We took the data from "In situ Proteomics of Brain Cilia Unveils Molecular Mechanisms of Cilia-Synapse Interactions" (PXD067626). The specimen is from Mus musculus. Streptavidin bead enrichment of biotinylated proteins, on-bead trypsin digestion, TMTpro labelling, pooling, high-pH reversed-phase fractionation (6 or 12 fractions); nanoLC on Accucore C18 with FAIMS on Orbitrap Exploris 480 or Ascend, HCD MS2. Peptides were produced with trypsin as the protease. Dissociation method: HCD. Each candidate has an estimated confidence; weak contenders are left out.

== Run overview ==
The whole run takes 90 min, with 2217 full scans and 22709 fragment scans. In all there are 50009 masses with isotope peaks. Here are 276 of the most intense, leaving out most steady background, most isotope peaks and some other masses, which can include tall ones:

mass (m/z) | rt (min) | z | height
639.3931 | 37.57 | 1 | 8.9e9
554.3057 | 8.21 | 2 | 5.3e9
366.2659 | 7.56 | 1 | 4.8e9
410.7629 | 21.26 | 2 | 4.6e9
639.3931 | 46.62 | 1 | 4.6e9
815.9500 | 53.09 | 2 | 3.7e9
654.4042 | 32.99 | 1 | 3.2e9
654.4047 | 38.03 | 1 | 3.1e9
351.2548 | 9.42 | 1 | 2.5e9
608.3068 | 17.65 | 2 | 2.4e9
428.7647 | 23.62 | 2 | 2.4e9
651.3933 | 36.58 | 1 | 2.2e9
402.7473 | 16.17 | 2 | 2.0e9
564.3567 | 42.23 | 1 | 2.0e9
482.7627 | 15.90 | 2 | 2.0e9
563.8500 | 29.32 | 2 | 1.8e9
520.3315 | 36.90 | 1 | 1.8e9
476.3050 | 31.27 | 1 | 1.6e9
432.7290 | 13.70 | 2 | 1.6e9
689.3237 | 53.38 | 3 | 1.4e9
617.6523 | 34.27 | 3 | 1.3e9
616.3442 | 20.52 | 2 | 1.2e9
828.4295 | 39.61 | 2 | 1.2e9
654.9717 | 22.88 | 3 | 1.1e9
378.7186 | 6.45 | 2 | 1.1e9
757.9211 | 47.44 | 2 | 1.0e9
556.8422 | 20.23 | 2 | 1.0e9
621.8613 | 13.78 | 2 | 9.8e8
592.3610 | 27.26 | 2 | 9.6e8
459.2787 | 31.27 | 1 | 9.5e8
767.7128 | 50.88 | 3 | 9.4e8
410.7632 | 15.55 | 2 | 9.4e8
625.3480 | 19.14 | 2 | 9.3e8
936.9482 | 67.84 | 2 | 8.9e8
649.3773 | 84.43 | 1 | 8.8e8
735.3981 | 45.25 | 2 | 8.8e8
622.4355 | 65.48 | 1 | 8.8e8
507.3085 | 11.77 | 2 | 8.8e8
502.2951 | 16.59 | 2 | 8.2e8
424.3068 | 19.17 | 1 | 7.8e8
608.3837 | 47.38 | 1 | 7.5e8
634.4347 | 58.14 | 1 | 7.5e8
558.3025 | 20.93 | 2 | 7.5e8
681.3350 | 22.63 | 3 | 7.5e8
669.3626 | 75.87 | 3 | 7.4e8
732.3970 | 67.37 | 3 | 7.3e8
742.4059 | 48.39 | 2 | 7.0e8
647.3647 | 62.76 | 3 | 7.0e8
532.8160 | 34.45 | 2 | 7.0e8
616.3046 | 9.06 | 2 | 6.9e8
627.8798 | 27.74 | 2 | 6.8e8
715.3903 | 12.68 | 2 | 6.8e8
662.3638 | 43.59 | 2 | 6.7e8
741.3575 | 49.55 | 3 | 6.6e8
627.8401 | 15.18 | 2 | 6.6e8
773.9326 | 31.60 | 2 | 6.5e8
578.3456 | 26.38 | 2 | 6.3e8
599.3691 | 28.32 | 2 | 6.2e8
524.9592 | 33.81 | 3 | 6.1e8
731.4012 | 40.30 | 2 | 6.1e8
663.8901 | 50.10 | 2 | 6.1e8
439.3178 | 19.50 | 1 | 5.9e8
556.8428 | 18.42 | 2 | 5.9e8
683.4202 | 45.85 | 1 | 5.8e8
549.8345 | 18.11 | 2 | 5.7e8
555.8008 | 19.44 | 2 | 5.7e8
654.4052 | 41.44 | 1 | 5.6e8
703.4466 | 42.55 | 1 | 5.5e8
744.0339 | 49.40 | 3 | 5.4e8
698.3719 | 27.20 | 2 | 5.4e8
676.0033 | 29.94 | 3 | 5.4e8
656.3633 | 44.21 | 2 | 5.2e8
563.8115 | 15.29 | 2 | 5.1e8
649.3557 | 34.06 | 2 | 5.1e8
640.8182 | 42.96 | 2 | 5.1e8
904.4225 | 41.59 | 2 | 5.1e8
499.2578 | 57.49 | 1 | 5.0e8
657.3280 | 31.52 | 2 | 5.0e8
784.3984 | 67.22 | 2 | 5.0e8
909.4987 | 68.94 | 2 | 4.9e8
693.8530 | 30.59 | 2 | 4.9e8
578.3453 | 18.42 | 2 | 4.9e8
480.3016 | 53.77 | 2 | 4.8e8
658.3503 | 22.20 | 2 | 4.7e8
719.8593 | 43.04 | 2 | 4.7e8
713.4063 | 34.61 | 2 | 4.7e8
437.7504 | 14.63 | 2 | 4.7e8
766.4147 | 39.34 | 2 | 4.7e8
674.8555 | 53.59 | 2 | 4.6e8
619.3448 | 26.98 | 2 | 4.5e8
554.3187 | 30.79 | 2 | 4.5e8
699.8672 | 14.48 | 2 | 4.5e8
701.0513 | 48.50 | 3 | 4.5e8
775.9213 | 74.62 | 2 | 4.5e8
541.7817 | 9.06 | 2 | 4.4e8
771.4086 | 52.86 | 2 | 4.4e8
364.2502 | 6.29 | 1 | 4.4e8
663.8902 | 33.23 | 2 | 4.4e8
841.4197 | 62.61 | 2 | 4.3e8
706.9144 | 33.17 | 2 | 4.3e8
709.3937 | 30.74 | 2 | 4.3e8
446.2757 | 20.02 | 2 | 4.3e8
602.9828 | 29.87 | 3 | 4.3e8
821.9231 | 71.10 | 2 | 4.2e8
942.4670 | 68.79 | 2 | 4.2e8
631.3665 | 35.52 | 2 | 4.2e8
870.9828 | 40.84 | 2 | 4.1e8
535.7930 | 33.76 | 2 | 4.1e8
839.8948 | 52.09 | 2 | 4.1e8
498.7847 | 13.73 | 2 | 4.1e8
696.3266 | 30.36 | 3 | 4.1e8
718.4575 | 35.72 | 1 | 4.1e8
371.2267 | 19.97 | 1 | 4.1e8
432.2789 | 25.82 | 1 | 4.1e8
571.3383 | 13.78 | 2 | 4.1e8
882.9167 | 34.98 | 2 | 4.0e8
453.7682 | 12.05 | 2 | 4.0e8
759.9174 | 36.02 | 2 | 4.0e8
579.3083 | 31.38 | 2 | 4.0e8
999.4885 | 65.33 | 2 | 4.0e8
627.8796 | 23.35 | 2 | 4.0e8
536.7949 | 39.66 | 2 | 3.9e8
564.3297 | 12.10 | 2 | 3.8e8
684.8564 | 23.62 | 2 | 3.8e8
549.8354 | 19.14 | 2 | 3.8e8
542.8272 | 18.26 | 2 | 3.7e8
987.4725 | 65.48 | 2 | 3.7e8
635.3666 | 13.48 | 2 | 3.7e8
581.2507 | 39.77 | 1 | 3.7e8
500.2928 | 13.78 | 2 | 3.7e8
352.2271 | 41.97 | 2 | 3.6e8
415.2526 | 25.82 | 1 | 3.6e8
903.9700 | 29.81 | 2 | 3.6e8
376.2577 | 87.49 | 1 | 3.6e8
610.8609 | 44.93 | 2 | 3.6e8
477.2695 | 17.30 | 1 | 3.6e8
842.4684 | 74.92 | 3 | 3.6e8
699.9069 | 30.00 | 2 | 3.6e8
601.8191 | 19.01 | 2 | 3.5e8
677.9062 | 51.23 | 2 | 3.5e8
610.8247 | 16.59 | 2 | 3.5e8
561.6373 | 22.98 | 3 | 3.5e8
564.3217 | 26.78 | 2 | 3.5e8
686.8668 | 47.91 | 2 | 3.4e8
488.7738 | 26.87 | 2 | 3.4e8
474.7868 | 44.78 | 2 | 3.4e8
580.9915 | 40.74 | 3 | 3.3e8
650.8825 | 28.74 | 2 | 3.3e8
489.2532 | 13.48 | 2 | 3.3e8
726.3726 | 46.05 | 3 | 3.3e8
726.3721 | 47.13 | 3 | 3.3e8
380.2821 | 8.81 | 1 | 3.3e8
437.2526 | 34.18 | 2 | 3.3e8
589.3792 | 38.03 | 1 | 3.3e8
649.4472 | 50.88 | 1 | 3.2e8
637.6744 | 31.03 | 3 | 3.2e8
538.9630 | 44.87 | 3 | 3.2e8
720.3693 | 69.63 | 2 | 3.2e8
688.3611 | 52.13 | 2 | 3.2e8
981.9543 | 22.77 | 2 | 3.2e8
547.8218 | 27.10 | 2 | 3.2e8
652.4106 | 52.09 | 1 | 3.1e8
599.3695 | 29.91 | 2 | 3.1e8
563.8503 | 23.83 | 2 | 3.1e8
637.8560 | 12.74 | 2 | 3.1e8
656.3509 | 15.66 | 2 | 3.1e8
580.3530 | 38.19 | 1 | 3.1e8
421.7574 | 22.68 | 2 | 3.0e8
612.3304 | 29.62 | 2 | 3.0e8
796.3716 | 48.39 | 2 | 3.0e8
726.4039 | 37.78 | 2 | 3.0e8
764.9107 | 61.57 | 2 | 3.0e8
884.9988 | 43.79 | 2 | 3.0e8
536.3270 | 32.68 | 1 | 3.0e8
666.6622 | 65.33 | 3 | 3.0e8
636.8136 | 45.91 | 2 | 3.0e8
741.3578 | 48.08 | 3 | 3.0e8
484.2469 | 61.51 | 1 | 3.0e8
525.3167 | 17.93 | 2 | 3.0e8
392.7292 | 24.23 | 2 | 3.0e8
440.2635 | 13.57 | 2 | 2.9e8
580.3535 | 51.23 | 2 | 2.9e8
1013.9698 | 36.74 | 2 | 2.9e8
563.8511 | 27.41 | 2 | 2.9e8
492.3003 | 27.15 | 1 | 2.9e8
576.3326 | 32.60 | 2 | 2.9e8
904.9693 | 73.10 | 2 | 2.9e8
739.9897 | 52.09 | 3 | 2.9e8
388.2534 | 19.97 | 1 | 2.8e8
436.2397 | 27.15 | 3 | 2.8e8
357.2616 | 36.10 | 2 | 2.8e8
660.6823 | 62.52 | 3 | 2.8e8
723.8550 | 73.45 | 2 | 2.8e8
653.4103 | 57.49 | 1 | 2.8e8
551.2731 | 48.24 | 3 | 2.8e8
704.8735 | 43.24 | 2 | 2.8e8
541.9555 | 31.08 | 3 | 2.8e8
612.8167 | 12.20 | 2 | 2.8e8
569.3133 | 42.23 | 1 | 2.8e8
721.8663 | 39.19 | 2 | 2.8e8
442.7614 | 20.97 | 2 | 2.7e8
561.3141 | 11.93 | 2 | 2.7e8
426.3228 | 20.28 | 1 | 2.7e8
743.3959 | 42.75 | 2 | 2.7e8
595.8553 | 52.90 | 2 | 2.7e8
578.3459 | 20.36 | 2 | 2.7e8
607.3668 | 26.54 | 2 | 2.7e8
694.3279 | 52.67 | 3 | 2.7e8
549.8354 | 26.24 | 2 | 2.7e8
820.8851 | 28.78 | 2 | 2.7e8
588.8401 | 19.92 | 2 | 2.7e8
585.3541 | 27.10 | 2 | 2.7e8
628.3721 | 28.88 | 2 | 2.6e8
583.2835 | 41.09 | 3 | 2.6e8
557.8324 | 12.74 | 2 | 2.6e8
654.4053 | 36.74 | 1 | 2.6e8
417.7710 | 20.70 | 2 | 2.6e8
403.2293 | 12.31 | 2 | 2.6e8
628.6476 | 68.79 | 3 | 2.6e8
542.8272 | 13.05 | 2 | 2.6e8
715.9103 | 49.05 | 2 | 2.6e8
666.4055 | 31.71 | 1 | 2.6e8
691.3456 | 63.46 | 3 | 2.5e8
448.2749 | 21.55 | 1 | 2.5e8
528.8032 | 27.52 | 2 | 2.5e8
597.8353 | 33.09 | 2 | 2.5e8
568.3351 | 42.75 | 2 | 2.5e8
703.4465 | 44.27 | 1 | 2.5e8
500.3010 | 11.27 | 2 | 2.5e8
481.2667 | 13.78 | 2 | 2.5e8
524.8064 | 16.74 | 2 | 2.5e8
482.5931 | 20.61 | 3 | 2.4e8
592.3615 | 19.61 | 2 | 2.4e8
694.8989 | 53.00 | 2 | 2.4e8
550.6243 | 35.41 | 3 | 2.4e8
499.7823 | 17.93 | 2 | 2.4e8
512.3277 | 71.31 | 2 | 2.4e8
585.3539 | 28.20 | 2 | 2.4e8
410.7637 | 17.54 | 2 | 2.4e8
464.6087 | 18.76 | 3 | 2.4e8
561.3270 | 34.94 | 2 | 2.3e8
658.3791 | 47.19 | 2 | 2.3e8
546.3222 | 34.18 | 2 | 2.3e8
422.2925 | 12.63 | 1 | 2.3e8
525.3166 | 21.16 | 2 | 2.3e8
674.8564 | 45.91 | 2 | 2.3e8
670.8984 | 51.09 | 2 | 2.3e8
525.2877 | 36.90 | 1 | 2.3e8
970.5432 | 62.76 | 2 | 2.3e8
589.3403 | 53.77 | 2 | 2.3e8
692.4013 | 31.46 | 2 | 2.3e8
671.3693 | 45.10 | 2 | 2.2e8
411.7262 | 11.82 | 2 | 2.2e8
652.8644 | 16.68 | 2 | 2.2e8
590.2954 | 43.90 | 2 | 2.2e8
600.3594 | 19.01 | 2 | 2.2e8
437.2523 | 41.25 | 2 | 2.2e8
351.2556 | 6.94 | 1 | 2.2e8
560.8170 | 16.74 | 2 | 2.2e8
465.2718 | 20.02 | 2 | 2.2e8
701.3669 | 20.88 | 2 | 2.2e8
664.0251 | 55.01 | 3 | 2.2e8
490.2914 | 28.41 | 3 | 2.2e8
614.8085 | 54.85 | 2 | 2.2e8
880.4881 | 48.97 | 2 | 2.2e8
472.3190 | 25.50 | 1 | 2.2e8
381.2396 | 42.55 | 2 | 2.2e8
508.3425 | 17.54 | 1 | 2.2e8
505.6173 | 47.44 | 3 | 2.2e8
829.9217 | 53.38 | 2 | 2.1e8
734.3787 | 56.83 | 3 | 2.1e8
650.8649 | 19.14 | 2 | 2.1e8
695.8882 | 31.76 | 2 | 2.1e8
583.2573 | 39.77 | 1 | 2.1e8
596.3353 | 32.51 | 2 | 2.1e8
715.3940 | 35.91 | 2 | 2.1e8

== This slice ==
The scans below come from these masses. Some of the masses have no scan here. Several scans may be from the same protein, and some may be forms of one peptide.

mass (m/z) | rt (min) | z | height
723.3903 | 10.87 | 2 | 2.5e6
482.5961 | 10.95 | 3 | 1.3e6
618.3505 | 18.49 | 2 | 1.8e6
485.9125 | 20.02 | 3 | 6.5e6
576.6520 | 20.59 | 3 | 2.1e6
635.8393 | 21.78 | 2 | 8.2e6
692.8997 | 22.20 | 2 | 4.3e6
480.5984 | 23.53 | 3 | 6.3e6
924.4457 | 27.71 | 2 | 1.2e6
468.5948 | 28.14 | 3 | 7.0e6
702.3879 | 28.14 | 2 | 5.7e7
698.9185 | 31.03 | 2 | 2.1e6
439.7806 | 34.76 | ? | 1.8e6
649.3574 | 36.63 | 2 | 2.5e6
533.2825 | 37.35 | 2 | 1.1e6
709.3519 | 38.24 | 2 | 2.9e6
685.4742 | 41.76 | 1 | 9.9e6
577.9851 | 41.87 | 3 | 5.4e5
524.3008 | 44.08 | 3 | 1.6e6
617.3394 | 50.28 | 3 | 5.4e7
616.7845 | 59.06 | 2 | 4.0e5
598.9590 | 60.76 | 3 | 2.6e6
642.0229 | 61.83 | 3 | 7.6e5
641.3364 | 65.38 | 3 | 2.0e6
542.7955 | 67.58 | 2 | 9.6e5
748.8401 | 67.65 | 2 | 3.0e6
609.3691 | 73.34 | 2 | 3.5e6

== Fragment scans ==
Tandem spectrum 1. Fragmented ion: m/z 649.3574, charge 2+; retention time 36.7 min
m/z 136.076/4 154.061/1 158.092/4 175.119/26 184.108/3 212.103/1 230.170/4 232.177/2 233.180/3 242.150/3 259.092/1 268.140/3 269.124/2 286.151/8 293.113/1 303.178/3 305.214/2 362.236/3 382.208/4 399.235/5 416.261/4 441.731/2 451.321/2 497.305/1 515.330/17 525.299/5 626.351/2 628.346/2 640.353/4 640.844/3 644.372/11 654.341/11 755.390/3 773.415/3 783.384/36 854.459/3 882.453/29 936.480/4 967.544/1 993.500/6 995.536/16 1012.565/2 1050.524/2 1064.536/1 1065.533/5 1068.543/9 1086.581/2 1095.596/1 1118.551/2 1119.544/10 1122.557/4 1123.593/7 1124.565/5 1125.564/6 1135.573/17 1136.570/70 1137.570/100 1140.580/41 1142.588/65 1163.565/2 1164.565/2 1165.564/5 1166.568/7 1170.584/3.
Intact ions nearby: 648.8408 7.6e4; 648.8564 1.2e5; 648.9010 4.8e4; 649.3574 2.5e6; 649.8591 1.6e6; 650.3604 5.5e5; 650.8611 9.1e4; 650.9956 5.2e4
Fragment assignments: y1 +R at 175.119, y2 +Q at 303.178, y3 +L at 416.261, y4 +V at 515.330, y5 +E at 644.372, y6 +E at 773.415, y7 +Y at 936.480, b1 +(tmtpro)-G at 362.236, b2 +Y at 525.299, b3 +E at 654.341, b4 +E at 783.384, b5 +V at 882.453, b6 +L at 995.536, b7 +Q at 1123.593, y1-17 at 158.092, y2-17 at 286.151, y3-17 at 399.235, a2 at 497.305, a3 at 626.351, a4 at 755.390, a5 at 854.459, a6 at 967.544, a7 at 1095.596, precursor-18^2 at 640.353, precursor-17^2 at 640.844, imm Y at 136.076, intact tag at 305.214
Leading candidate: (tmtpro)-GYEEVLQR, 99%
Protein: Junction-mediating and -regulatory protein (Jmy, Q9QXM1)

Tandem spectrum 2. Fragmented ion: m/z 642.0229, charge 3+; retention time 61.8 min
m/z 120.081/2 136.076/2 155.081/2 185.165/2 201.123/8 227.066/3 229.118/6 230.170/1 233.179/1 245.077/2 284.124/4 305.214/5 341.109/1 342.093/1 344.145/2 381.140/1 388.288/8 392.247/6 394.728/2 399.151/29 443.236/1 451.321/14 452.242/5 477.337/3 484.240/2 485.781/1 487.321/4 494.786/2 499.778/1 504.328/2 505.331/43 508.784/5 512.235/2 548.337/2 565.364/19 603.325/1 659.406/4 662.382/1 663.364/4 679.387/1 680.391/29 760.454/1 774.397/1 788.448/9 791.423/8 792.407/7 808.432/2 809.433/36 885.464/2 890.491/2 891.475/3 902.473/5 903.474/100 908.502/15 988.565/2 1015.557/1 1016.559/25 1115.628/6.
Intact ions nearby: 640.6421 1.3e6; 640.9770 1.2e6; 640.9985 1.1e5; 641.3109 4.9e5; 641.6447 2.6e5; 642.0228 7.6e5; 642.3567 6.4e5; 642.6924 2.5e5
Fragment assignments: y1 +K(tmtpro) at 451.321, y2 +N at 565.364, y3 +D at 680.391, y4 +E at 809.433, y5 +V at 908.502, b1 +(tmtpro)-S at 392.247, b2 +L at 505.331, b4 +PG at 659.406, b5 +E at 788.448, b6 +D at 903.474, b7 +I at 1016.559, b8 +V at 1115.628, y2-17 at 548.337, y3-18 at 662.382, y3-17 at 663.364, y4-18 at 791.423, y4-17 at 792.407, y5-18 at 890.491, y5-17 at 891.475, b2-18 at 487.321, b6-18 at 885.464, a2 at 477.337, a5 at 760.454, a7 at 988.565, int. PG at 155.081, int. DI-28 at 201.123, int. ED-18 at 227.066, int. DI at 229.118, int. ED at 245.077, int. PGE at 284.124, int. VED at 344.145, int. PGED at 399.151, int. PGEDI at 512.235, intact tag at 305.214
Leading candidate: (tmtpro)-SLPGEDIVEDNK(tmtpro), 99%
Protein: Potassium voltage-gated channel subfamily KQT member 2 (Kcnq2, Q9Z351)

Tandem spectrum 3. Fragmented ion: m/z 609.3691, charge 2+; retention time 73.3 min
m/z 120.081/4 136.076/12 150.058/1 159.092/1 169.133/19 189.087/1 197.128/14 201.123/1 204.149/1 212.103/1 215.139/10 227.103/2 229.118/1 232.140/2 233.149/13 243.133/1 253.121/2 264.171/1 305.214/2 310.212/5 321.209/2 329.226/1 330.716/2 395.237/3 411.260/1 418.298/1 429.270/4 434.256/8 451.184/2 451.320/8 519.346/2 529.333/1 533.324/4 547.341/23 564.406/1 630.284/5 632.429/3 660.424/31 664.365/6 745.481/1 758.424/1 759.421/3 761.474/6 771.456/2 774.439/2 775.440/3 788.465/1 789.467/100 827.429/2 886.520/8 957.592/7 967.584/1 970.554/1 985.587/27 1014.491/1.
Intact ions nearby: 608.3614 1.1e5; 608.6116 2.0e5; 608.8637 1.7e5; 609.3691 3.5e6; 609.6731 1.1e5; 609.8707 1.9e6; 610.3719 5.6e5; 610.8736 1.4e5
Fragment assignments: y2 +LT at 233.149, y4 +PV at 429.270, b1 +(tmtpro)-E at 434.256, b2 +L at 547.341, b3 +I at 660.424, b4 +E at 789.467, b5 +P at 886.520, b6 +V at 985.587, y2-18 at 215.139, y4-18 at 411.260, b2-18 at 529.333, b4-18 at 771.456, b6-18 at 967.584, a2 at 519.346, a3 at 632.429, a4 at 761.474, a6 at 957.592, int. PV-28 at 169.133, int. PV at 197.128, int. EP at 227.103, int. IE at 243.133, int. PVL at 310.212, intact tag at 305.214
Leading candidate: (tmtpro)-ELIEPVLT, 99%
Protein: Protein VAC14 homolog (Vac14, Q80WQ2)

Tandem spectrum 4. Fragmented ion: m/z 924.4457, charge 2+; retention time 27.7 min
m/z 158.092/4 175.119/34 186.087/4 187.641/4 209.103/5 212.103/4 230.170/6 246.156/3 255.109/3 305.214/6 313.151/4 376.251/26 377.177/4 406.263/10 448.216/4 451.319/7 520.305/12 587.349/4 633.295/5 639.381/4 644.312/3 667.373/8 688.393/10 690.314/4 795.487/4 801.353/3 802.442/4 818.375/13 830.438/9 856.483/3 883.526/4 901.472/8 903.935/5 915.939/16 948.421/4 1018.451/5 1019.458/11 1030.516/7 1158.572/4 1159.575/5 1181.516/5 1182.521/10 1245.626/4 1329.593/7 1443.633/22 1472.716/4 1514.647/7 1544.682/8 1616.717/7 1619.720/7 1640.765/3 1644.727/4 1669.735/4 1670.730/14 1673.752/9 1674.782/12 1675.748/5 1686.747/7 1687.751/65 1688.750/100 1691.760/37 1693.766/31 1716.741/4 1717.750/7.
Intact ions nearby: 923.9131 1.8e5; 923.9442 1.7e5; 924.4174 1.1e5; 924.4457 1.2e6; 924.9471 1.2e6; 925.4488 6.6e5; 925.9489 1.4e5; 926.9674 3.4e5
Fragment assignments: y1 +R at 175.119, y3 +SD at 377.177, y4 +A at 448.216, y6 +GQ at 633.295, y7 +G at 690.314, y8 +Q at 818.375, y10 +AE at 1018.451, y11 +Y at 1181.516, b1 +(tmtpro)-T at 406.263, b2 +N at 520.305, b3 +F at 667.373, b4 +Y at 830.438, b5 +A at 901.472, b6 +E at 1030.516, b7 +Q at 1158.572, y1-17 at 158.092, y8-17 at 801.353, a3 at 639.381, a4 at 802.442, precursor-17^2 at 915.939, intact tag at 305.214, b7 13C at 1159.575
Leading candidate: (tmtpro)-TNFYAEQGGQASDR, 99%
Protein: Alanine--tRNA ligase, mitochondrial (Aars2, Q14CH7)

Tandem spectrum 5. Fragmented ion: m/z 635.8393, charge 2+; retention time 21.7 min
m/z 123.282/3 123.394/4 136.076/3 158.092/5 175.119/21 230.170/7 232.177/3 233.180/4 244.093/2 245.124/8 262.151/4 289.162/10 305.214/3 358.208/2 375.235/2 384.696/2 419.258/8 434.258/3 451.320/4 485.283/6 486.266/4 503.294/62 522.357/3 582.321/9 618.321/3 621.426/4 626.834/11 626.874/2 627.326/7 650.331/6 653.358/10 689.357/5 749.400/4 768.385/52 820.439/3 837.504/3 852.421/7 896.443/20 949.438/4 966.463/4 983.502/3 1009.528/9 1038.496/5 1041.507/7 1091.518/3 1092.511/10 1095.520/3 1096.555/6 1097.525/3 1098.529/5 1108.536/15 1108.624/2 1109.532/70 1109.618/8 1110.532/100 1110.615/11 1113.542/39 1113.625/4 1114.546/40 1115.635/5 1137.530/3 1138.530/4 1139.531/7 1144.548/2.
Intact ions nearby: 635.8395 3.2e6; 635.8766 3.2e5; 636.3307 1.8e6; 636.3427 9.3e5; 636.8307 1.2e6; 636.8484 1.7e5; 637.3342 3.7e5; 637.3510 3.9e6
Fragment assignments: y1 +R at 175.119, y2 +S at 262.151, y3 +I at 375.235, y4 +Q at 503.294, y5 +D at 618.321, y6 +A at 689.357, y7 +Y at 852.421, b1 +(tmtpro)-N at 419.258, b2 +Y at 582.321, b3 +A at 653.358, b4 +D at 768.385, b5 +Q at 896.443, b6 +I at 1009.528, b7 +S at 1096.555, y1-17 at 158.092, y2-17 at 245.124, y3-17 at 358.208, y4-18 at 485.283, y4-17 at 486.266, precursor-18^2 at 626.834, precursor-17^2 at 627.326, imm Y at 136.076, intact tag at 305.214
Leading candidate: (tmtpro)-NYADQISR, 99%
Protein: C-Jun-amino-terminal kinase-interacting protein 3 (Mapk8ip3, Q9ESN9) (or a close relative)

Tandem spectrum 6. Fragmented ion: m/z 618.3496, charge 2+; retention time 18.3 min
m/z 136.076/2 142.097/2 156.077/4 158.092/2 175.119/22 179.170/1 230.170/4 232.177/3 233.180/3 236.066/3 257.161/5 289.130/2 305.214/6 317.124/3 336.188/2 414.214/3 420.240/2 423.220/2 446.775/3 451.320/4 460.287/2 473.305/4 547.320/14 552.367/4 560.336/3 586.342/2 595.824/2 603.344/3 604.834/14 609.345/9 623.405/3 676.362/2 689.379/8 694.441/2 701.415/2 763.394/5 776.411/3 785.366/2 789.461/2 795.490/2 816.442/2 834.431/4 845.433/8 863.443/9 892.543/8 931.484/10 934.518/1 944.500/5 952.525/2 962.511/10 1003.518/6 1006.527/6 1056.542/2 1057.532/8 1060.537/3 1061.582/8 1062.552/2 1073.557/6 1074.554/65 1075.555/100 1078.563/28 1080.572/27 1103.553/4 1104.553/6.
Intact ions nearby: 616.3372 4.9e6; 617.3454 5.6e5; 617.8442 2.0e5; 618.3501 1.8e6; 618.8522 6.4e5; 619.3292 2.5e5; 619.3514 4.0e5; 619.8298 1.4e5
Fragment assignments: y1 +R at 175.119, y4 +SVV at 460.287, y5 +S at 547.320, y6 +E at 676.362, y7 +S at 763.394, y8 +A at 834.431, b2 +(tmtpro)-PA at 473.305, b3 +S at 560.336, b4 +E at 689.379, b5 +S at 776.411, b6 +S at 863.443, b7 +V at 962.511, b8 +V at 1061.582, y1-17 at 158.092, y2-17 at 257.161, b6-18 at 845.433, b7-18 at 944.500, a7 at 934.518, precursor-18^2 at 609.345, intact tag at 305.214
Leading candidate: (tmtpro)-PASESSVVR, 99%
Protein: TBC domain-containing protein kinase-like protein (Tbck, Q8BM85)

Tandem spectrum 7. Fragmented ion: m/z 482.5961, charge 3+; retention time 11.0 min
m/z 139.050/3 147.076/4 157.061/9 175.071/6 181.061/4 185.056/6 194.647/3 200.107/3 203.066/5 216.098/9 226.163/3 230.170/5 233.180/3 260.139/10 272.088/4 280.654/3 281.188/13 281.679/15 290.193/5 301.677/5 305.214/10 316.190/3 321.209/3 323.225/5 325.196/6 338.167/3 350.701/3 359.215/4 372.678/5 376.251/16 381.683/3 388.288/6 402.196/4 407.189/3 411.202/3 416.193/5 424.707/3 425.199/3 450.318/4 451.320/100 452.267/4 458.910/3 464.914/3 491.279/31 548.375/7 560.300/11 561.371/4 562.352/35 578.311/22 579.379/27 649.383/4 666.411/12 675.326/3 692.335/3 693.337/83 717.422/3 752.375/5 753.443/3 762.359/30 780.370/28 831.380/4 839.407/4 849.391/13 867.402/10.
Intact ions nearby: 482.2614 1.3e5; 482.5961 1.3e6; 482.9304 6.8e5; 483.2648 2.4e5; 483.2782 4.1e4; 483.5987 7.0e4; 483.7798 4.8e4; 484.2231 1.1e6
Fragment assignments: y1 +K(tmtpro) at 451.320, y1^2 at 226.163, y2 +Q at 579.379, y2^2 at 290.193, y3 +S at 666.411, y4 +S at 753.443, b1 +(tmtpro)-A at 376.251, b2 +D at 491.279, b3 +S at 578.311, b4 +D at 693.337, b5 +S at 780.370, b6 +S at 867.402, y2-18 at 561.371, y2-17 at 562.352, y2-17^2 at 281.679, y3-17 at 649.383, y3-17^2 at 325.196, b3-18 at 560.300, b4-18 at 675.326, b5-18 at 762.359, b6-18 at 849.391, a5 at 752.375, a6 at 839.407, int. SS-28 at 147.076, int. SS-18 at 157.061, int. SS at 175.071, int. DS-18 at 185.056, int. DS at 203.066, int. SQ at 216.098, intact tag at 305.214
Leading candidate: (tmtpro)-ADSDSSQK(tmtpro), 99%
Protein: Rho guanine nucleotide exchange factor 2 (Arhgef2, Q60875)

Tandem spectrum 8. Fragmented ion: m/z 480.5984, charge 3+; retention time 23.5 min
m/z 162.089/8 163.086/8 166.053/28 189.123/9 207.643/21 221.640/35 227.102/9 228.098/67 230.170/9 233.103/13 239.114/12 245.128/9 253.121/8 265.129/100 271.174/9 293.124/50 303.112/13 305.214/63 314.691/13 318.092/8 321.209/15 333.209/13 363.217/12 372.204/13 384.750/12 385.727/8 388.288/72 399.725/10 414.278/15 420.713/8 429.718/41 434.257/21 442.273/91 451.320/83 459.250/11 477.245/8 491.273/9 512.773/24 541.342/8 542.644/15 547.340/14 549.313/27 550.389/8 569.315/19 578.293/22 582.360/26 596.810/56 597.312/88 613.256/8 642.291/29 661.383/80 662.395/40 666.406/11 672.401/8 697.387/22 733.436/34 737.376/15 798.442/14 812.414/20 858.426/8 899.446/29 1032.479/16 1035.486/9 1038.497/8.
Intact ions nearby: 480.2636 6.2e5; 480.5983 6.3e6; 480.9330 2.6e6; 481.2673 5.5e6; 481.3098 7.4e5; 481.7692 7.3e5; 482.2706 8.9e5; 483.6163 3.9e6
Fragment assignments: y1 +K(tmtpro) at 451.320, y2 +M at 582.360, y3 +D at 697.387, y4 +D at 812.414, y5 +S at 899.446, b1 +(tmtpro)-H at 442.273, b1^2 at 221.640, b2 +V at 541.342, b2^2 at 271.174, b3^2 +S at 314.691, b4^2 +D at 372.204, b5 +D at 858.426, b5^2 at 429.718, b5-18^2 at 420.713, a1 at 414.278, int. SDD at 318.092, intact tag at 305.214
Leading candidate: (tmtpro)-HVSDDMK(tmtpro), 99%
Protein: Adenylyl cyclase-associated protein 1 (Cap1, P40124)

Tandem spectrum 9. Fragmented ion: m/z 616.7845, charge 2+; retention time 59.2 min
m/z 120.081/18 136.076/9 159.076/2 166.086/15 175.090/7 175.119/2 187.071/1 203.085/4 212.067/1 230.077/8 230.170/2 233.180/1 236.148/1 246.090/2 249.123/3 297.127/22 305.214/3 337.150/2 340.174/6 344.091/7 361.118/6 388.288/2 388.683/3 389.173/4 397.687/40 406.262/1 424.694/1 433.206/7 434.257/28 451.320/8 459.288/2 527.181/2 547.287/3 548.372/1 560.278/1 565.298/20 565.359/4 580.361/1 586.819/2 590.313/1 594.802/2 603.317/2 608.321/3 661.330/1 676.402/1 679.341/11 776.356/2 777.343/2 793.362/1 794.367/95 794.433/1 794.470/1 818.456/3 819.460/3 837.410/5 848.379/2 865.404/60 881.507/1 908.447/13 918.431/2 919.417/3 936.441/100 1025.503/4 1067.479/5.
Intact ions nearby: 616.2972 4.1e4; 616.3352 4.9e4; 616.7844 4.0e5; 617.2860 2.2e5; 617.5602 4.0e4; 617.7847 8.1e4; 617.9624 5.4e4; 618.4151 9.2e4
Fragment assignments: y1 +F at 166.086, y2 +M at 297.127, b1 +(tmtpro)-E at 434.257, b2 +M at 565.298, b3 +N at 679.341, b4 +D at 794.367, b5 +A at 865.404, b6 +A at 936.441, b7 +M at 1067.479, b2-18 at 547.287, b3-18 at 661.330, b4-18 at 776.356, b4-17 at 777.343, b5-17 at 848.379, b6-18 at 918.431, b6-17 at 919.417, a1 at 406.262, a5 at 837.410, a6 at 908.447, int. DA-28 at 159.076, int. AM-28 at 175.090, int. DA at 187.071, int. AM at 203.085, int. ND at 230.077, int. MN at 246.090, int. MND at 361.118, imm F at 120.081, intact tag at 305.214
Leading candidate: (tmtpro)-EMNDAAMF, 99%
Protein: Adenylyl cyclase-associated protein 1 (Cap1, P40124)

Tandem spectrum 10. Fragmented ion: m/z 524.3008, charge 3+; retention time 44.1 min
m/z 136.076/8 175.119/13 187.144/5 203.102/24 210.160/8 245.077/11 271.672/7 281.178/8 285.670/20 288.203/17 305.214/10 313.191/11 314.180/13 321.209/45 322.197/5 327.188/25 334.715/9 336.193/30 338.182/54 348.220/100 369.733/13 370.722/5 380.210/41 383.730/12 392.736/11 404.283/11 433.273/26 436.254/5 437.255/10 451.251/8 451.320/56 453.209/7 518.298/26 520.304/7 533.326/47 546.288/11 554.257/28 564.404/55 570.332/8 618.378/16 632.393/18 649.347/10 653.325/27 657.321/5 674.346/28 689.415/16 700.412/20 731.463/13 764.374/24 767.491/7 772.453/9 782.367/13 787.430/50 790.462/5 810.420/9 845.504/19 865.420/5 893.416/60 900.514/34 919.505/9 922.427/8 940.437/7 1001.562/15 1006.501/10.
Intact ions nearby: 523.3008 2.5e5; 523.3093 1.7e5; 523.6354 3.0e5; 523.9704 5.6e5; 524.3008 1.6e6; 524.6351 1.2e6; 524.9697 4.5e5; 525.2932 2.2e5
Fragment assignments: y1 +R at 175.119, y2 +L at 288.203, y4 +EE at 546.288, y5 +Q at 674.346, y6 +L at 787.430, y7 +L at 900.514, y8 +T at 1001.562, y9^3 +H at 380.210, b1 +(tmtpro)-Q at 433.273, b2 +H at 570.332, b2^2 at 285.670, b3^2 +T at 336.193, b4^2 +L at 392.736, y5-17 at 657.321, b3-18^2 at 327.188, b4-18^2 at 383.730, precursor-18^3 at 518.298, intact tag at 305.214
Leading candidate: (tmtpro)-QHTLLQEELR, 99%
Protein: Rho guanine nucleotide exchange factor 2 (Arhgef2, Q60875)

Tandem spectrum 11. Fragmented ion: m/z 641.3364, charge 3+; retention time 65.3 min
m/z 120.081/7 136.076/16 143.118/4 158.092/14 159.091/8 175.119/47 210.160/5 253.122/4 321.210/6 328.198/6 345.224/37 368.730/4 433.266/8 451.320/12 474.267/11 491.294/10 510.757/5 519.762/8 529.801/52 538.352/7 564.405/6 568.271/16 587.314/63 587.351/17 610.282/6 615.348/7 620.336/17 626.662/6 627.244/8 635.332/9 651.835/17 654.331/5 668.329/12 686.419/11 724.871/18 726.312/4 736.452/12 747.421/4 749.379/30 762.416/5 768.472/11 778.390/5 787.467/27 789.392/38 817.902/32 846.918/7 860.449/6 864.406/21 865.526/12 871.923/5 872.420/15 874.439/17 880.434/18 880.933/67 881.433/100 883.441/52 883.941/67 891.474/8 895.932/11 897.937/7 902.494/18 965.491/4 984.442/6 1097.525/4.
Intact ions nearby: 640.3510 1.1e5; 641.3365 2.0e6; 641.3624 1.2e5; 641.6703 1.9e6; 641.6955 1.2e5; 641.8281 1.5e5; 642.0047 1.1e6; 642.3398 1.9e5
Fragment assignments: y1 +R at 175.119, y3 +GL at 345.224, y4 +E at 474.267, y5 +I at 587.351, y6 +V at 686.419, y7 +T at 787.467, y8 +D at 902.494, y9^2 +R at 529.801, y10^2 +D at 587.314, y11^2 +E at 651.835, b1 +(tmtpro)-W at 491.294, b2 +E at 620.336, b3 +E at 749.379, b4 +D at 864.406, b5^2 +R at 510.757, b6^2 +D at 568.271, b8^2 +TV at 668.329, b9^2 +I at 724.871, b10^2 +E at 789.392, b11^2 +G at 817.902, b12^2 +L at 874.439, y1-17 at 158.092, y3-17 at 328.198, b7-17^2 at 610.282, precursor-18^3 at 635.332, imm W at 159.091
Leading candidate: (tmtpro)-WEEDRDTVIEGLR, 99%
Protein: 1-acyl-sn-glycerol-3-phosphate acyltransferase gamma (Agpat3, Q9D517)

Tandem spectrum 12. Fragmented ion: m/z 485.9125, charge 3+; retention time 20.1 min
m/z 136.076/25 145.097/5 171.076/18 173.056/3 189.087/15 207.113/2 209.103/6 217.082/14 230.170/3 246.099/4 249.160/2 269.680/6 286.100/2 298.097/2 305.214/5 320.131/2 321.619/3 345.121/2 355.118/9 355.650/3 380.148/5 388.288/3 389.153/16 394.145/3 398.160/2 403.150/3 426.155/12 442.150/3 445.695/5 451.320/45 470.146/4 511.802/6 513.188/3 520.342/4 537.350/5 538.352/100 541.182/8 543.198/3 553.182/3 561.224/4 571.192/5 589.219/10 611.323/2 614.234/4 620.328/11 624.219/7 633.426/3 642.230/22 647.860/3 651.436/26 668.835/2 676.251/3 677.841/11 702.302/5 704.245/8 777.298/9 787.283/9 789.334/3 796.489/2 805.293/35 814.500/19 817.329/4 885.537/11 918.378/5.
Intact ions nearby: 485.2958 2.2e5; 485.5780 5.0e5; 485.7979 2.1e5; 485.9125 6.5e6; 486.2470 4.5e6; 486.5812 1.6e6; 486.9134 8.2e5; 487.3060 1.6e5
Fragment assignments: y1 +K(tmtpro) at 451.320, y2 +S at 538.352, y2^2 at 269.680, y3 +L at 651.436, y4 +Y at 814.500, y5 +A at 885.537, y6^2 +H at 511.802, y8^2 +GC(cam) at 620.328, y9^2 +D at 677.841, b2 +TD at 217.082, b5 +GC(cam)H at 571.192, b5^2 at 286.100, b6 +A at 642.230, b6^2 at 321.619, b7 +Y at 805.293, b7^2 at 403.150, b8 +L at 918.378, y2-18 at 520.342, y3-18 at 633.426, y4-18 at 796.489, y8-18^2 at 611.323, y9-18^2 at 668.835, b5-18 at 553.182, b6-18 at 624.219, b7-18 at 787.283, b7-18^2 at 394.145, a2 at 189.087, a5 at 543.198, a6 at 614.234, a7 at 777.298, int. DG at 173.056, int. HA at 209.103, int. C(cam)H at 298.097, int. GC(cam)H at 355.118, int. GC(cam)HA at 426.155, int. DGC(cam)H at 470.146, imm Y at 136.076, intact tag at 305.214
Leading candidate: TDGC(cam)HAYLSK(tmtpro), 99%
Protein: Adenylyl cyclase-associated protein 1 (Cap1, P40124)

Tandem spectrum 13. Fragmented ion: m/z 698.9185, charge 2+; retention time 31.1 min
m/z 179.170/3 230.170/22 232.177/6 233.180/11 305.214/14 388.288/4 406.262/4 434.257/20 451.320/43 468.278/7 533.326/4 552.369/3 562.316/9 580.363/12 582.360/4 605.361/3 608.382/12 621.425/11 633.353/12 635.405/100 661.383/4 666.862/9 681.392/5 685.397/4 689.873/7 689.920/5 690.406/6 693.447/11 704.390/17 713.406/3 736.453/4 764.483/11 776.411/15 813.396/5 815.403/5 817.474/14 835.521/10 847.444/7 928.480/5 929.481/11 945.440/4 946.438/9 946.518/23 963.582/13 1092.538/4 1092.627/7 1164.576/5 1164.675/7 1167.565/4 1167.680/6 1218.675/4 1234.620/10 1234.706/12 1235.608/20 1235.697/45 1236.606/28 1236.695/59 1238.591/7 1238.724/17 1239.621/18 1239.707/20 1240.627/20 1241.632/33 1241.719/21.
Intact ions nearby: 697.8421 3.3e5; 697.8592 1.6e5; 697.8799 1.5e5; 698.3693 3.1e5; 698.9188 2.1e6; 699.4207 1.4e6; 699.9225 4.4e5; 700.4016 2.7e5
Fragment assignments: y1 +K(tmtpro) at 451.320, y2 +E at 580.363, y3 +L at 693.447, y4 +A at 764.483, y5 +A at 835.521, y6 +Q at 963.582, b1 +(tmtpro)-E at 434.257, b2 +Q at 562.316, b3 +A at 633.353, b4 +A at 704.390, b5 +L at 817.474, b6 +E at 946.518, a1 at 406.262, a3 at 605.361, precursor-17^2 at 690.406, intact tag at 305.214
Leading candidate: (tmtpro)-EQAALEK(tmtpro), 85% or another sequence or form, 15%
Protein: Coiled-coil domain-containing protein 93 (Ccdc93, Q7TQK5)

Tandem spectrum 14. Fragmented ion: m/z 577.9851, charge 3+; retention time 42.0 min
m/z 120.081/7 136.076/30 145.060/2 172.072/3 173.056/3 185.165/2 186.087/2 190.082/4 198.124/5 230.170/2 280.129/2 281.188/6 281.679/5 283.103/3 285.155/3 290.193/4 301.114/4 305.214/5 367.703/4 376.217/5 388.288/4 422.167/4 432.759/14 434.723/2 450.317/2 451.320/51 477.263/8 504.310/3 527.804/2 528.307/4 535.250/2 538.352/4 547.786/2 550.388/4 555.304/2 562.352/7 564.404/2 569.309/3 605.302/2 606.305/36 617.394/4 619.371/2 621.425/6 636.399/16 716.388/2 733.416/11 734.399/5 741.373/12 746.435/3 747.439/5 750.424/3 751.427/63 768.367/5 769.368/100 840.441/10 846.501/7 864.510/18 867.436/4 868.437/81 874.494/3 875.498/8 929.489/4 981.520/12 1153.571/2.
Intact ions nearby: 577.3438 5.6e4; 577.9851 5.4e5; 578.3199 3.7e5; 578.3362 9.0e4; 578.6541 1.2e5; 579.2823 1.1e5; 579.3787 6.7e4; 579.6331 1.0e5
Fragment assignments: y1 +K(tmtpro) at 451.320, y2^2 +Q at 290.193, y3 +G at 636.399, y4 +N(deam) at 751.427, y4^2 at 376.217, y5 +I at 864.510, y5^2 at 432.759, b2 +(tmtpro)-GD at 477.263, b3 +E at 606.305, b4 +Y at 769.368, b5 +V at 868.437, b6 +I at 981.520, b8 +N(deam)G at 1153.571, y2-17 at 562.352, y2-17^2 at 281.679, y3-17 at 619.371, y4-18 at 733.416, y4-17 at 734.399, y4-17^2 at 367.703, a4 at 741.373, a5 at 840.441, int. N(deam)G-28 at 145.060, int. N(deam)G at 173.056, int. GQ at 186.087, int. N(deam)GQ at 301.114, imm Y at 136.076, intact tag at 305.214
Leading candidate: (tmtpro)-GDEYVIN(deam)GQK(tmtpro), 99%
Protein: Medium-chain specific acyl-CoA dehydrogenase, mitochondrial (Acadm, P45952)

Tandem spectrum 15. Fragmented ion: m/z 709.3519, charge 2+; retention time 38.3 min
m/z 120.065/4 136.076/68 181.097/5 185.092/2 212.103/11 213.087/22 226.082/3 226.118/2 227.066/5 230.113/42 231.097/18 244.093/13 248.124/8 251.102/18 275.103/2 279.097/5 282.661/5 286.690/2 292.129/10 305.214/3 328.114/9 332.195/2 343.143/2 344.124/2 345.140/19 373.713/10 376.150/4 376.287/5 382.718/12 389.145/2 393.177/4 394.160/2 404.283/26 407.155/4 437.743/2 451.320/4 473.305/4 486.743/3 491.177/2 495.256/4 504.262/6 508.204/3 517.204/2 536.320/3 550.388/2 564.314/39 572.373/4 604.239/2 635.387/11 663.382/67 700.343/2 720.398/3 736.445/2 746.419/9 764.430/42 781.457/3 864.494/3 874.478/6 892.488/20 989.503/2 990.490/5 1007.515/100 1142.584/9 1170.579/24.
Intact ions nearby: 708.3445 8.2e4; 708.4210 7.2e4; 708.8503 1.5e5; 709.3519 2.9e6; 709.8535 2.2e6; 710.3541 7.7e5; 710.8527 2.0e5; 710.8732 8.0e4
Fragment assignments: y1 +T at 120.065, y2 +Q at 248.124, b1 +(tmtpro)-V at 404.283, b2 +C(cam) at 564.314, b3 +V at 663.382, b4 +T at 764.430, b5 +Q at 892.488, b6 +D at 1007.515, b7 +Y at 1170.579, y2-18 at 230.113, y2-17 at 231.097, y3-18 at 393.177, y3-17 at 394.160, y4-18 at 508.204, b4-18 at 746.419, b5-18 at 874.478, b6-18 at 989.503, b6-17 at 990.490, a1 at 376.287, a2 at 536.320, a3 at 635.387, a5 at 864.494, a7 at 1142.584, precursor-18^2 at 700.343, int. QD at 244.093, int. DY-28 at 251.102, int. DY at 279.097, int. YQ at 292.129, int. TQD at 345.140, int. QDY at 407.155, imm Y at 136.076, intact tag at 305.214
Leading candidate: (tmtpro)-VC(cam)VTQDYQT, 99%
Protein: Testican-1 (Spock1, Q62288)

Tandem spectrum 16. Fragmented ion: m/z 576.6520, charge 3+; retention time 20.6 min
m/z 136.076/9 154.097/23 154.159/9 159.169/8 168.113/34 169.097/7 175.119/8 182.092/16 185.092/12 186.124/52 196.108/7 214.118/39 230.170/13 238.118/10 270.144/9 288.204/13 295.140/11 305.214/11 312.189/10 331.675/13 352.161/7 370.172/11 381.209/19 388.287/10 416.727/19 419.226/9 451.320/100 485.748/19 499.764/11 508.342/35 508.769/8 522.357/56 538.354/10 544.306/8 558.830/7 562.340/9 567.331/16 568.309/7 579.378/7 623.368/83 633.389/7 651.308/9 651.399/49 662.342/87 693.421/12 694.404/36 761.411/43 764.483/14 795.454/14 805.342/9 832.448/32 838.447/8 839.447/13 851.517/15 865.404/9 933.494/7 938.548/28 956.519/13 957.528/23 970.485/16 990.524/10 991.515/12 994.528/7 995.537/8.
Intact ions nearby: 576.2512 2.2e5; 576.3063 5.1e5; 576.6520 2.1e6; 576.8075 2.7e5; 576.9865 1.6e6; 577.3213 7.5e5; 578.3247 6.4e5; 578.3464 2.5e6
Fragment assignments: y1 +K(tmtpro) at 451.320, y2 +G at 508.342, y3 +N(deam) at 623.368, y3^2 at 312.189, y4 +A at 694.404, y5 +T at 795.454, b4 at 662.342, b5 +V at 761.411, b6 +A at 832.448, b7 +T at 933.494, intact tag at 305.214
Leading candidate: (tmtpro)-GQGDVATTAN(deam)GK(tmtpro), 99%
Protein: C-Jun-amino-terminal kinase-interacting protein 3 (Mapk8ip3, Q9ESN9)

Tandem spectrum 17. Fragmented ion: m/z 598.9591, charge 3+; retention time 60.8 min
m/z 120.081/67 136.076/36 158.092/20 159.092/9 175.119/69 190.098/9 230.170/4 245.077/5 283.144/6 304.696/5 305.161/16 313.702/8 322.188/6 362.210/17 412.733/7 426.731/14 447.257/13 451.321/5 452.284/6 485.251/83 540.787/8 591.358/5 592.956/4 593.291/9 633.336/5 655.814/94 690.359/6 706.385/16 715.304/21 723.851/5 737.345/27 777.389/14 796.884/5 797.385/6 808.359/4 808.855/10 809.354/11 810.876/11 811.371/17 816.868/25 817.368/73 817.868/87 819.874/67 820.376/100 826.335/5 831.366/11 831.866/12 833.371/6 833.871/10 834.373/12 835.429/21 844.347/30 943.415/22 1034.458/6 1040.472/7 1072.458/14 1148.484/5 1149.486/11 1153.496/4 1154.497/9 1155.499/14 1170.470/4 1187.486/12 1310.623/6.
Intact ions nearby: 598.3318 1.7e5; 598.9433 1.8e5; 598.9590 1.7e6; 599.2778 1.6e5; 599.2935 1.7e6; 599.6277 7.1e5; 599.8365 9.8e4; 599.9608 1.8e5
Fragment assignments: y1 +R at 175.119, y2 +F at 322.188, y3 +Y at 485.251, y5 +DD at 715.304, y6 +E at 844.347, y7 +V at 943.415, y8 +E at 1072.458, y9 +D at 1187.486, b1 +(tmtpro)-F at 452.284, b2^2 +R at 304.696, b3^2 +D at 362.210, b4^2 +E at 426.731, b6^2 +VE at 540.787, b8 +DD at 1310.623, b8^2 at 655.814, b9^2 +Y at 737.345, b10^2 +F at 810.876, y1-17 at 158.092, y2-17 at 305.161, y6-18 at 826.335, y9-17 at 1170.470, b2-17 at 591.358, b3-17 at 706.385, b4-17 at 835.429, precursor-18^3 at 592.956, int. DE at 245.077, imm F at 120.081, imm Y at 136.076, precursor-18^3 13C at 593.291, b10^2 13C at 811.371
Leading candidate: (tmtpro)-FRDEVEDDYFR, 99%
Protein: a variant or close relative of Testican-1 (Spock1, Q62288)

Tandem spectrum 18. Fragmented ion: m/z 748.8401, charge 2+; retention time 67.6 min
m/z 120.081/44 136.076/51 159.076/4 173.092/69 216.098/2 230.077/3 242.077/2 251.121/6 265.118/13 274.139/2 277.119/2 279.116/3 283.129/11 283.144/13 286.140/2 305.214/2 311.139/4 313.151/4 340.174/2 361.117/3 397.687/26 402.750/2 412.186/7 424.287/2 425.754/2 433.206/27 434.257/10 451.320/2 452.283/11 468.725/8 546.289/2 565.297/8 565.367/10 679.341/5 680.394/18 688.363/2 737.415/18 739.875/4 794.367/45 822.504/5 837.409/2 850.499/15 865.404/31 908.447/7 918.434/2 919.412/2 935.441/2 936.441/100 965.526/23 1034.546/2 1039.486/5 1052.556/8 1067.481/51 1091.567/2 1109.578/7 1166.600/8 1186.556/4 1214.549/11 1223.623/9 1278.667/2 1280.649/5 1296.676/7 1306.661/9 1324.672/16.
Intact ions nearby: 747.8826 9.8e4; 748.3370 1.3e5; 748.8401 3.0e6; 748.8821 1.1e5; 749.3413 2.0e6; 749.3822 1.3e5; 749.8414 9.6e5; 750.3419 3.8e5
Compared with scan 9, the neutral mass is about 264.11 Da heavier. Shared peaks include that scan's b1, b2, b3, b4, b5, b6 and b7.
Fragment assignments: y2 +YT at 283.129, b1 +(tmtpro)-E at 434.257, b2 +M at 565.297, b3 +N at 679.341, b4 +D at 794.367, b5 +A at 865.404, b6 +A at 936.441, b7 +M at 1067.481, b8 +F at 1214.549, y2-18 at 265.118, y3-18 at 412.186, b6-18 at 918.434, b6-17 at 919.412, a5 at 837.409, a6 at 908.447, a7 at 1039.486, a8 at 1186.556, int. ND at 230.077, int. MF-28 at 251.121, int. MF at 279.116, int. FY-28 at 283.144, int. FY at 311.139, int. MND at 361.117, imm F at 120.081, imm Y at 136.076, intact tag at 305.214
Leading candidate: (tmtpro)-EMNDAAMFYT, 99%
Protein: Adenylyl cyclase-associated protein 1 (Cap1, P40124)

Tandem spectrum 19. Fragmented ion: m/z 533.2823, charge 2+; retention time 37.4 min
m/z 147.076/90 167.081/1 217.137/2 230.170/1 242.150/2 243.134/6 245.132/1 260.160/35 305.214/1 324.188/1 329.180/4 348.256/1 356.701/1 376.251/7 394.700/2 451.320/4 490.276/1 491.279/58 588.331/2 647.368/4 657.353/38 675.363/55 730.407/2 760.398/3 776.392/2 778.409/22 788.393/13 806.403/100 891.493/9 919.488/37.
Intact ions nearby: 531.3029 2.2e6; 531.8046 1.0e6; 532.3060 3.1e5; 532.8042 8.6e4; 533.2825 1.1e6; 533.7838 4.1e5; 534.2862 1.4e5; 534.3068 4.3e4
Fragment assignments: y1 +Q at 147.076, y2 +L at 260.160, b1 +(tmtpro)-A at 376.251, b2 +D at 491.279, b3 +P at 588.331, b4 +S at 675.363, b5 +M at 806.403, b6 +L at 919.488, y2-18 at 242.150, y2-17 at 243.134, b4-18 at 657.353, b5-18 at 788.393, a1 at 348.256, a4 at 647.368, a5 at 778.409, a6 at 891.493, int. ML-28 at 217.137, int. ML at 245.132, intact tag at 305.214
Leading candidate: (tmtpro)-ADPSMLQ, 99%
Protein: Coiled-coil domain-containing protein 93 (Ccdc93, Q7TQK5)

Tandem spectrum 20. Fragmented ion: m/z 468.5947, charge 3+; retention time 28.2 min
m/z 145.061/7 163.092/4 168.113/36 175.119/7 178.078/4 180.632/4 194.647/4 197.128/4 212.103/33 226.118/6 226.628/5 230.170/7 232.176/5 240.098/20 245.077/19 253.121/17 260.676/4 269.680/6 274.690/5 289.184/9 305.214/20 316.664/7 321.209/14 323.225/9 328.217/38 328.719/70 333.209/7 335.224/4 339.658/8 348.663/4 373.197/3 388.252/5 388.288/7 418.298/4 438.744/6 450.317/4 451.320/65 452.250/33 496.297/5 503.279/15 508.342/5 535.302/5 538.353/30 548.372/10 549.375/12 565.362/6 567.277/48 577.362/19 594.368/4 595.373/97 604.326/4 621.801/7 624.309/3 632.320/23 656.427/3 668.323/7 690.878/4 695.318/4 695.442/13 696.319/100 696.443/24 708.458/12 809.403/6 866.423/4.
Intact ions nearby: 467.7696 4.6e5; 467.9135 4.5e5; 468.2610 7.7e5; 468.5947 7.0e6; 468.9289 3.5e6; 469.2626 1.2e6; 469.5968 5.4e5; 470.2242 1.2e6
Fragment assignments: y1 +K(tmtpro) at 451.320, y2 +S at 538.353, y2^2 at 269.680, y3 +G at 595.373, y4 +L at 708.458, b1 +(tmtpro)-M(ox) at 452.250, b2 +D at 567.277, b3 +E at 696.319, b4 +L at 809.403, b5 +G at 866.423, y2-18^2 at 260.676, y3-18 at 577.362, y3-18^2 at 289.184, b2-64 at 503.279, b3-64 at 632.320, a3 at 668.323, int. GS at 145.061, int. DE at 245.077, intact tag at 305.214
Leading candidate: (tmtpro)-M(ox)DELGSK(tmtpro), 99%
Protein: Claudin-11 (Cldn11, Q60771)

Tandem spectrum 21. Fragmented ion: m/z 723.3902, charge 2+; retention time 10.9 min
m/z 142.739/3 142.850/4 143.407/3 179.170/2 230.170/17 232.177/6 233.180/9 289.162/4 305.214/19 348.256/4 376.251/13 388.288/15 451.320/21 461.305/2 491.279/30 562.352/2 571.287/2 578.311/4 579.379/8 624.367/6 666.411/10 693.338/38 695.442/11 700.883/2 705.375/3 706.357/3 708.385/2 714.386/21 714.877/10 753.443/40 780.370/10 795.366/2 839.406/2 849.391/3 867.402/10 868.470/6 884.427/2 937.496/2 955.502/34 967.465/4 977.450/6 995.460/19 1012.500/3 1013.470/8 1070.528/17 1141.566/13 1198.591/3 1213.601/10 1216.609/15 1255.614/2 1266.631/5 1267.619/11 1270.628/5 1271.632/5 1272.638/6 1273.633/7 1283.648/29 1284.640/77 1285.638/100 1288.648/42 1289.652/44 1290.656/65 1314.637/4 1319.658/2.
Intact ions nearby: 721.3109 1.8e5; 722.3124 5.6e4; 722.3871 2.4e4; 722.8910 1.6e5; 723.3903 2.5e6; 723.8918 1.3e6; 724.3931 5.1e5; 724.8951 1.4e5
The same neutral mass as scan 7, in a different charge state and at about the same time. The peaks in common include scan 7's b3, b4, b5, b6, y1, y2, y3 and y4.
Fragment assignments: y1 +K(tmtpro) at 451.320, y2 +Q at 579.379, y3 +S at 666.411, y4 +S at 753.443, y5 +D at 868.470, y6 +S at 955.502, y7 +D at 1070.528, b1 +(tmtpro)-A at 376.251, b2 +D at 491.279, b3 +S at 578.311, b4 +D at 693.338, b5 +S at 780.370, b6 +S at 867.402, b7 +Q at 995.460, y2-17 at 562.352, y6-18 at 937.496, b6-18 at 849.391, b7-18 at 977.450, a1 at 348.256, a6 at 839.406, a7 at 967.465, precursor-18^2 at 714.386, precursor-17^2 at 714.877, intact tag at 305.214
Leading candidate: (tmtpro)-ADSDSSQK(tmtpro), 99%
Protein: Rho guanine nucleotide exchange factor 2 (Arhgef2, Q60875)

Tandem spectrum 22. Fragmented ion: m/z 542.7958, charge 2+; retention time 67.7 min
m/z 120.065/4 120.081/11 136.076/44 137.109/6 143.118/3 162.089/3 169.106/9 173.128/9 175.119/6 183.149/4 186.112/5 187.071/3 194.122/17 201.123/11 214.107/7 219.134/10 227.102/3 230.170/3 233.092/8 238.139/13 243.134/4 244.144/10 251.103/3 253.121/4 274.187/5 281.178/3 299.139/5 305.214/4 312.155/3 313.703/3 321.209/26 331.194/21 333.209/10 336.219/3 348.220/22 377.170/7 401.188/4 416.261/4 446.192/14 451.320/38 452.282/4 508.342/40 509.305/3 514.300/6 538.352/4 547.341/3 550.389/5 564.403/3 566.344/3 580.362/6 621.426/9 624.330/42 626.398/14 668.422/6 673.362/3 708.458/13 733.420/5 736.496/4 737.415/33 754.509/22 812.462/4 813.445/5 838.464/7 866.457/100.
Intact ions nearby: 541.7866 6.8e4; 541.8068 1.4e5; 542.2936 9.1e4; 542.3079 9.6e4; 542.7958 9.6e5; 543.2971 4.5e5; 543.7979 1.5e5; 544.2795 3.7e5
Fragment assignments: y1 +T at 120.065, y2 +V at 219.134, b1 +(tmtpro)-F at 452.282, b2 +G at 509.305, b3 +D at 624.330, b4 +L at 737.415, b5 +E at 866.457, y2-18 at 201.123, a5 at 838.464, imm F at 120.081, intact tag at 305.214
Leading candidate: (tmtpro)-FGDLEVT, 95%
Protein: Protein VAC14 homolog (Vac14, Q80WQ2)

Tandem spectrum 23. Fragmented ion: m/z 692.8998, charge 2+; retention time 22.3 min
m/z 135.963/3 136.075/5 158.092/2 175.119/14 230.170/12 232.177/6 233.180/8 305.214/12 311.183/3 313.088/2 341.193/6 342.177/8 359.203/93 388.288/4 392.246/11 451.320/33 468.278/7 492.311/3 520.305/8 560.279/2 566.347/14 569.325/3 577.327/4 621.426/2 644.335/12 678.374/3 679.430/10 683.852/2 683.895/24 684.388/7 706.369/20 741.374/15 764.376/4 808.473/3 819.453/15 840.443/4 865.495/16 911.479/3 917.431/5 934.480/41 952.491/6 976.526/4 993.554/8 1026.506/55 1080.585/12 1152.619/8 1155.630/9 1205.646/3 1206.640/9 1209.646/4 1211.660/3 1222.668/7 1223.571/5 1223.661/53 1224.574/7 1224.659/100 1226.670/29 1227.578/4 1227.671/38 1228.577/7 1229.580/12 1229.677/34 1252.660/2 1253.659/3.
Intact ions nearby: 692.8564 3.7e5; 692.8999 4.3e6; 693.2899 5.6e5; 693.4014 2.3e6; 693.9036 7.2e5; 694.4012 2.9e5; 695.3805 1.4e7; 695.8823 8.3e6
Fragment assignments: y1 +K(tmtpro) at 451.320, y2 +D at 566.347, y3 +I at 679.430, y4 +E at 808.473, y5 +G at 865.495, y6 +Q at 993.554, b1 +(tmtpro)-S at 392.246, b2 +Q at 520.305, b3 +G at 577.327, b4 +E at 706.369, b5 +I at 819.453, b6 +D at 934.480, y6-17 at 976.526, a2 at 492.311, a4 at 678.374, precursor-18^2 at 683.895, precursor-17^2 at 684.388, intact tag at 305.214
Leading candidate: (tmtpro)-SQGEIDK(tmtpro), 99%
Protein: Tetratricopeptide repeat protein 39B (Ttc39b, Q8BYY4)

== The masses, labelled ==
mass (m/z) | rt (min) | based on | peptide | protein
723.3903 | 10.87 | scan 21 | (tmtpro)-ADSDSSQK(tmtpro) | Arhgef2
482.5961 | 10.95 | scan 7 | (tmtpro)-ADSDSSQK(tmtpro) | Arhgef2
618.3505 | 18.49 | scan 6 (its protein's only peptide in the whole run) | (tmtpro)-PASESSVVR | Tbck (rests on one peptide)
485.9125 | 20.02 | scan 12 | TDGC(cam)HAYLSK(tmtpro) | Cap1
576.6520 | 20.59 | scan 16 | (tmtpro)-GQGDVATTAN(deam)GK(tmtpro) | Mapk8ip3
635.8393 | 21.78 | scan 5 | (tmtpro)-NYADQISR | Mapk8ip3 (or a close relative)
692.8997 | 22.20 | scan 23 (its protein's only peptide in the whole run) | (tmtpro)-SQGEIDK(tmtpro) | Ttc39b (rests on one peptide)
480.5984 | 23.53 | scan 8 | (tmtpro)-HVSDDMK(tmtpro) | Cap1
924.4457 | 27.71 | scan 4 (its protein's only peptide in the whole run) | (tmtpro)-TNFYAEQGGQASDR | Aars2 (rests on one peptide)
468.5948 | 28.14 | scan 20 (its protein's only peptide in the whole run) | (tmtpro)-M(ox)DELGSK(tmtpro) | Cldn11 (rests on one peptide)
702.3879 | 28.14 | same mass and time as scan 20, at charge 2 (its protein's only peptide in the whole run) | (tmtpro)-M(ox)DELGSK(tmtpro) | Cldn11 (rests on one peptide)
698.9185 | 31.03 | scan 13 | (tmtpro)-EQAALEK(tmtpro) | Ccdc93
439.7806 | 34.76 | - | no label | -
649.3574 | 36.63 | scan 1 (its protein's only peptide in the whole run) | (tmtpro)-GYEEVLQR | Jmy (rests on one peptide)
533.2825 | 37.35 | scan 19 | (tmtpro)-ADPSMLQ | Ccdc93
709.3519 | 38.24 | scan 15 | (tmtpro)-VC(cam)VTQDYQT | Spock1
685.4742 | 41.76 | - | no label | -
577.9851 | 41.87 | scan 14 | (tmtpro)-GDEYVIN(deam)GQK(tmtpro) | Acadm
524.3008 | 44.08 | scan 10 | (tmtpro)-QHTLLQEELR | Arhgef2
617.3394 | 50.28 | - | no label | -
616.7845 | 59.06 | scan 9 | (tmtpro)-EMNDAAMF | Cap1
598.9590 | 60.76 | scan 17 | (tmtpro)-FRDEVEDDYFR | a variant or close relative of Spock1
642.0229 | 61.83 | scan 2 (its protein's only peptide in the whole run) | (tmtpro)-SLPGEDIVEDNK(tmtpro) | Kcnq2 (rests on one peptide)
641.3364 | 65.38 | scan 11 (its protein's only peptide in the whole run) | (tmtpro)-WEEDRDTVIEGLR | Agpat3 (rests on one peptide)
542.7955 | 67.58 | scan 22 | (tmtpro)-FGDLEVT | Vac14
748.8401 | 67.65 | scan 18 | (tmtpro)-EMNDAAMFYT | Cap1
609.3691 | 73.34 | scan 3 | (tmtpro)-ELIEPVLT | Vac14

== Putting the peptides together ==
- Scans 3 and 22: 2 peptides of Protein VAC14 homolog (Vac14, Q80WQ2). These scans cover residues 93-100 and 652-658 of its 782 residues.
- Scans 5 and 16: 2 peptides of C-Jun-amino-terminal kinase-interacting protein 3 (Mapk8ip3, Q9ESN9). These scans cover residues 142-149 and 875-886 of its 1337 residues. 1 of the peptides could also come from a close relative.
- Scans 7, 10 and 21: 2 peptides of Rho guanine nucleotide exchange factor 2 (Arhgef2, Q60875). These scans cover residues 716-723 and 809-818 of its 985 residues.
- Scans 8, 9, 12 and 18: 4 peptides of Adenylyl cyclase-associated protein 1 (Cap1, P40124). These scans cover residues 155-164, 272-278 and 412-421 of its 474 residues.
- Scans 13 and 19: 2 peptides of Coiled-coil domain-containing protein 93 (Ccdc93, Q7TQK5). These scans cover residues 367-373 and 378-384 of its 629 residues.
- Scans 15 and 17: 2 peptides of Testican-1 (Spock1, Q62288) or of its close relatives.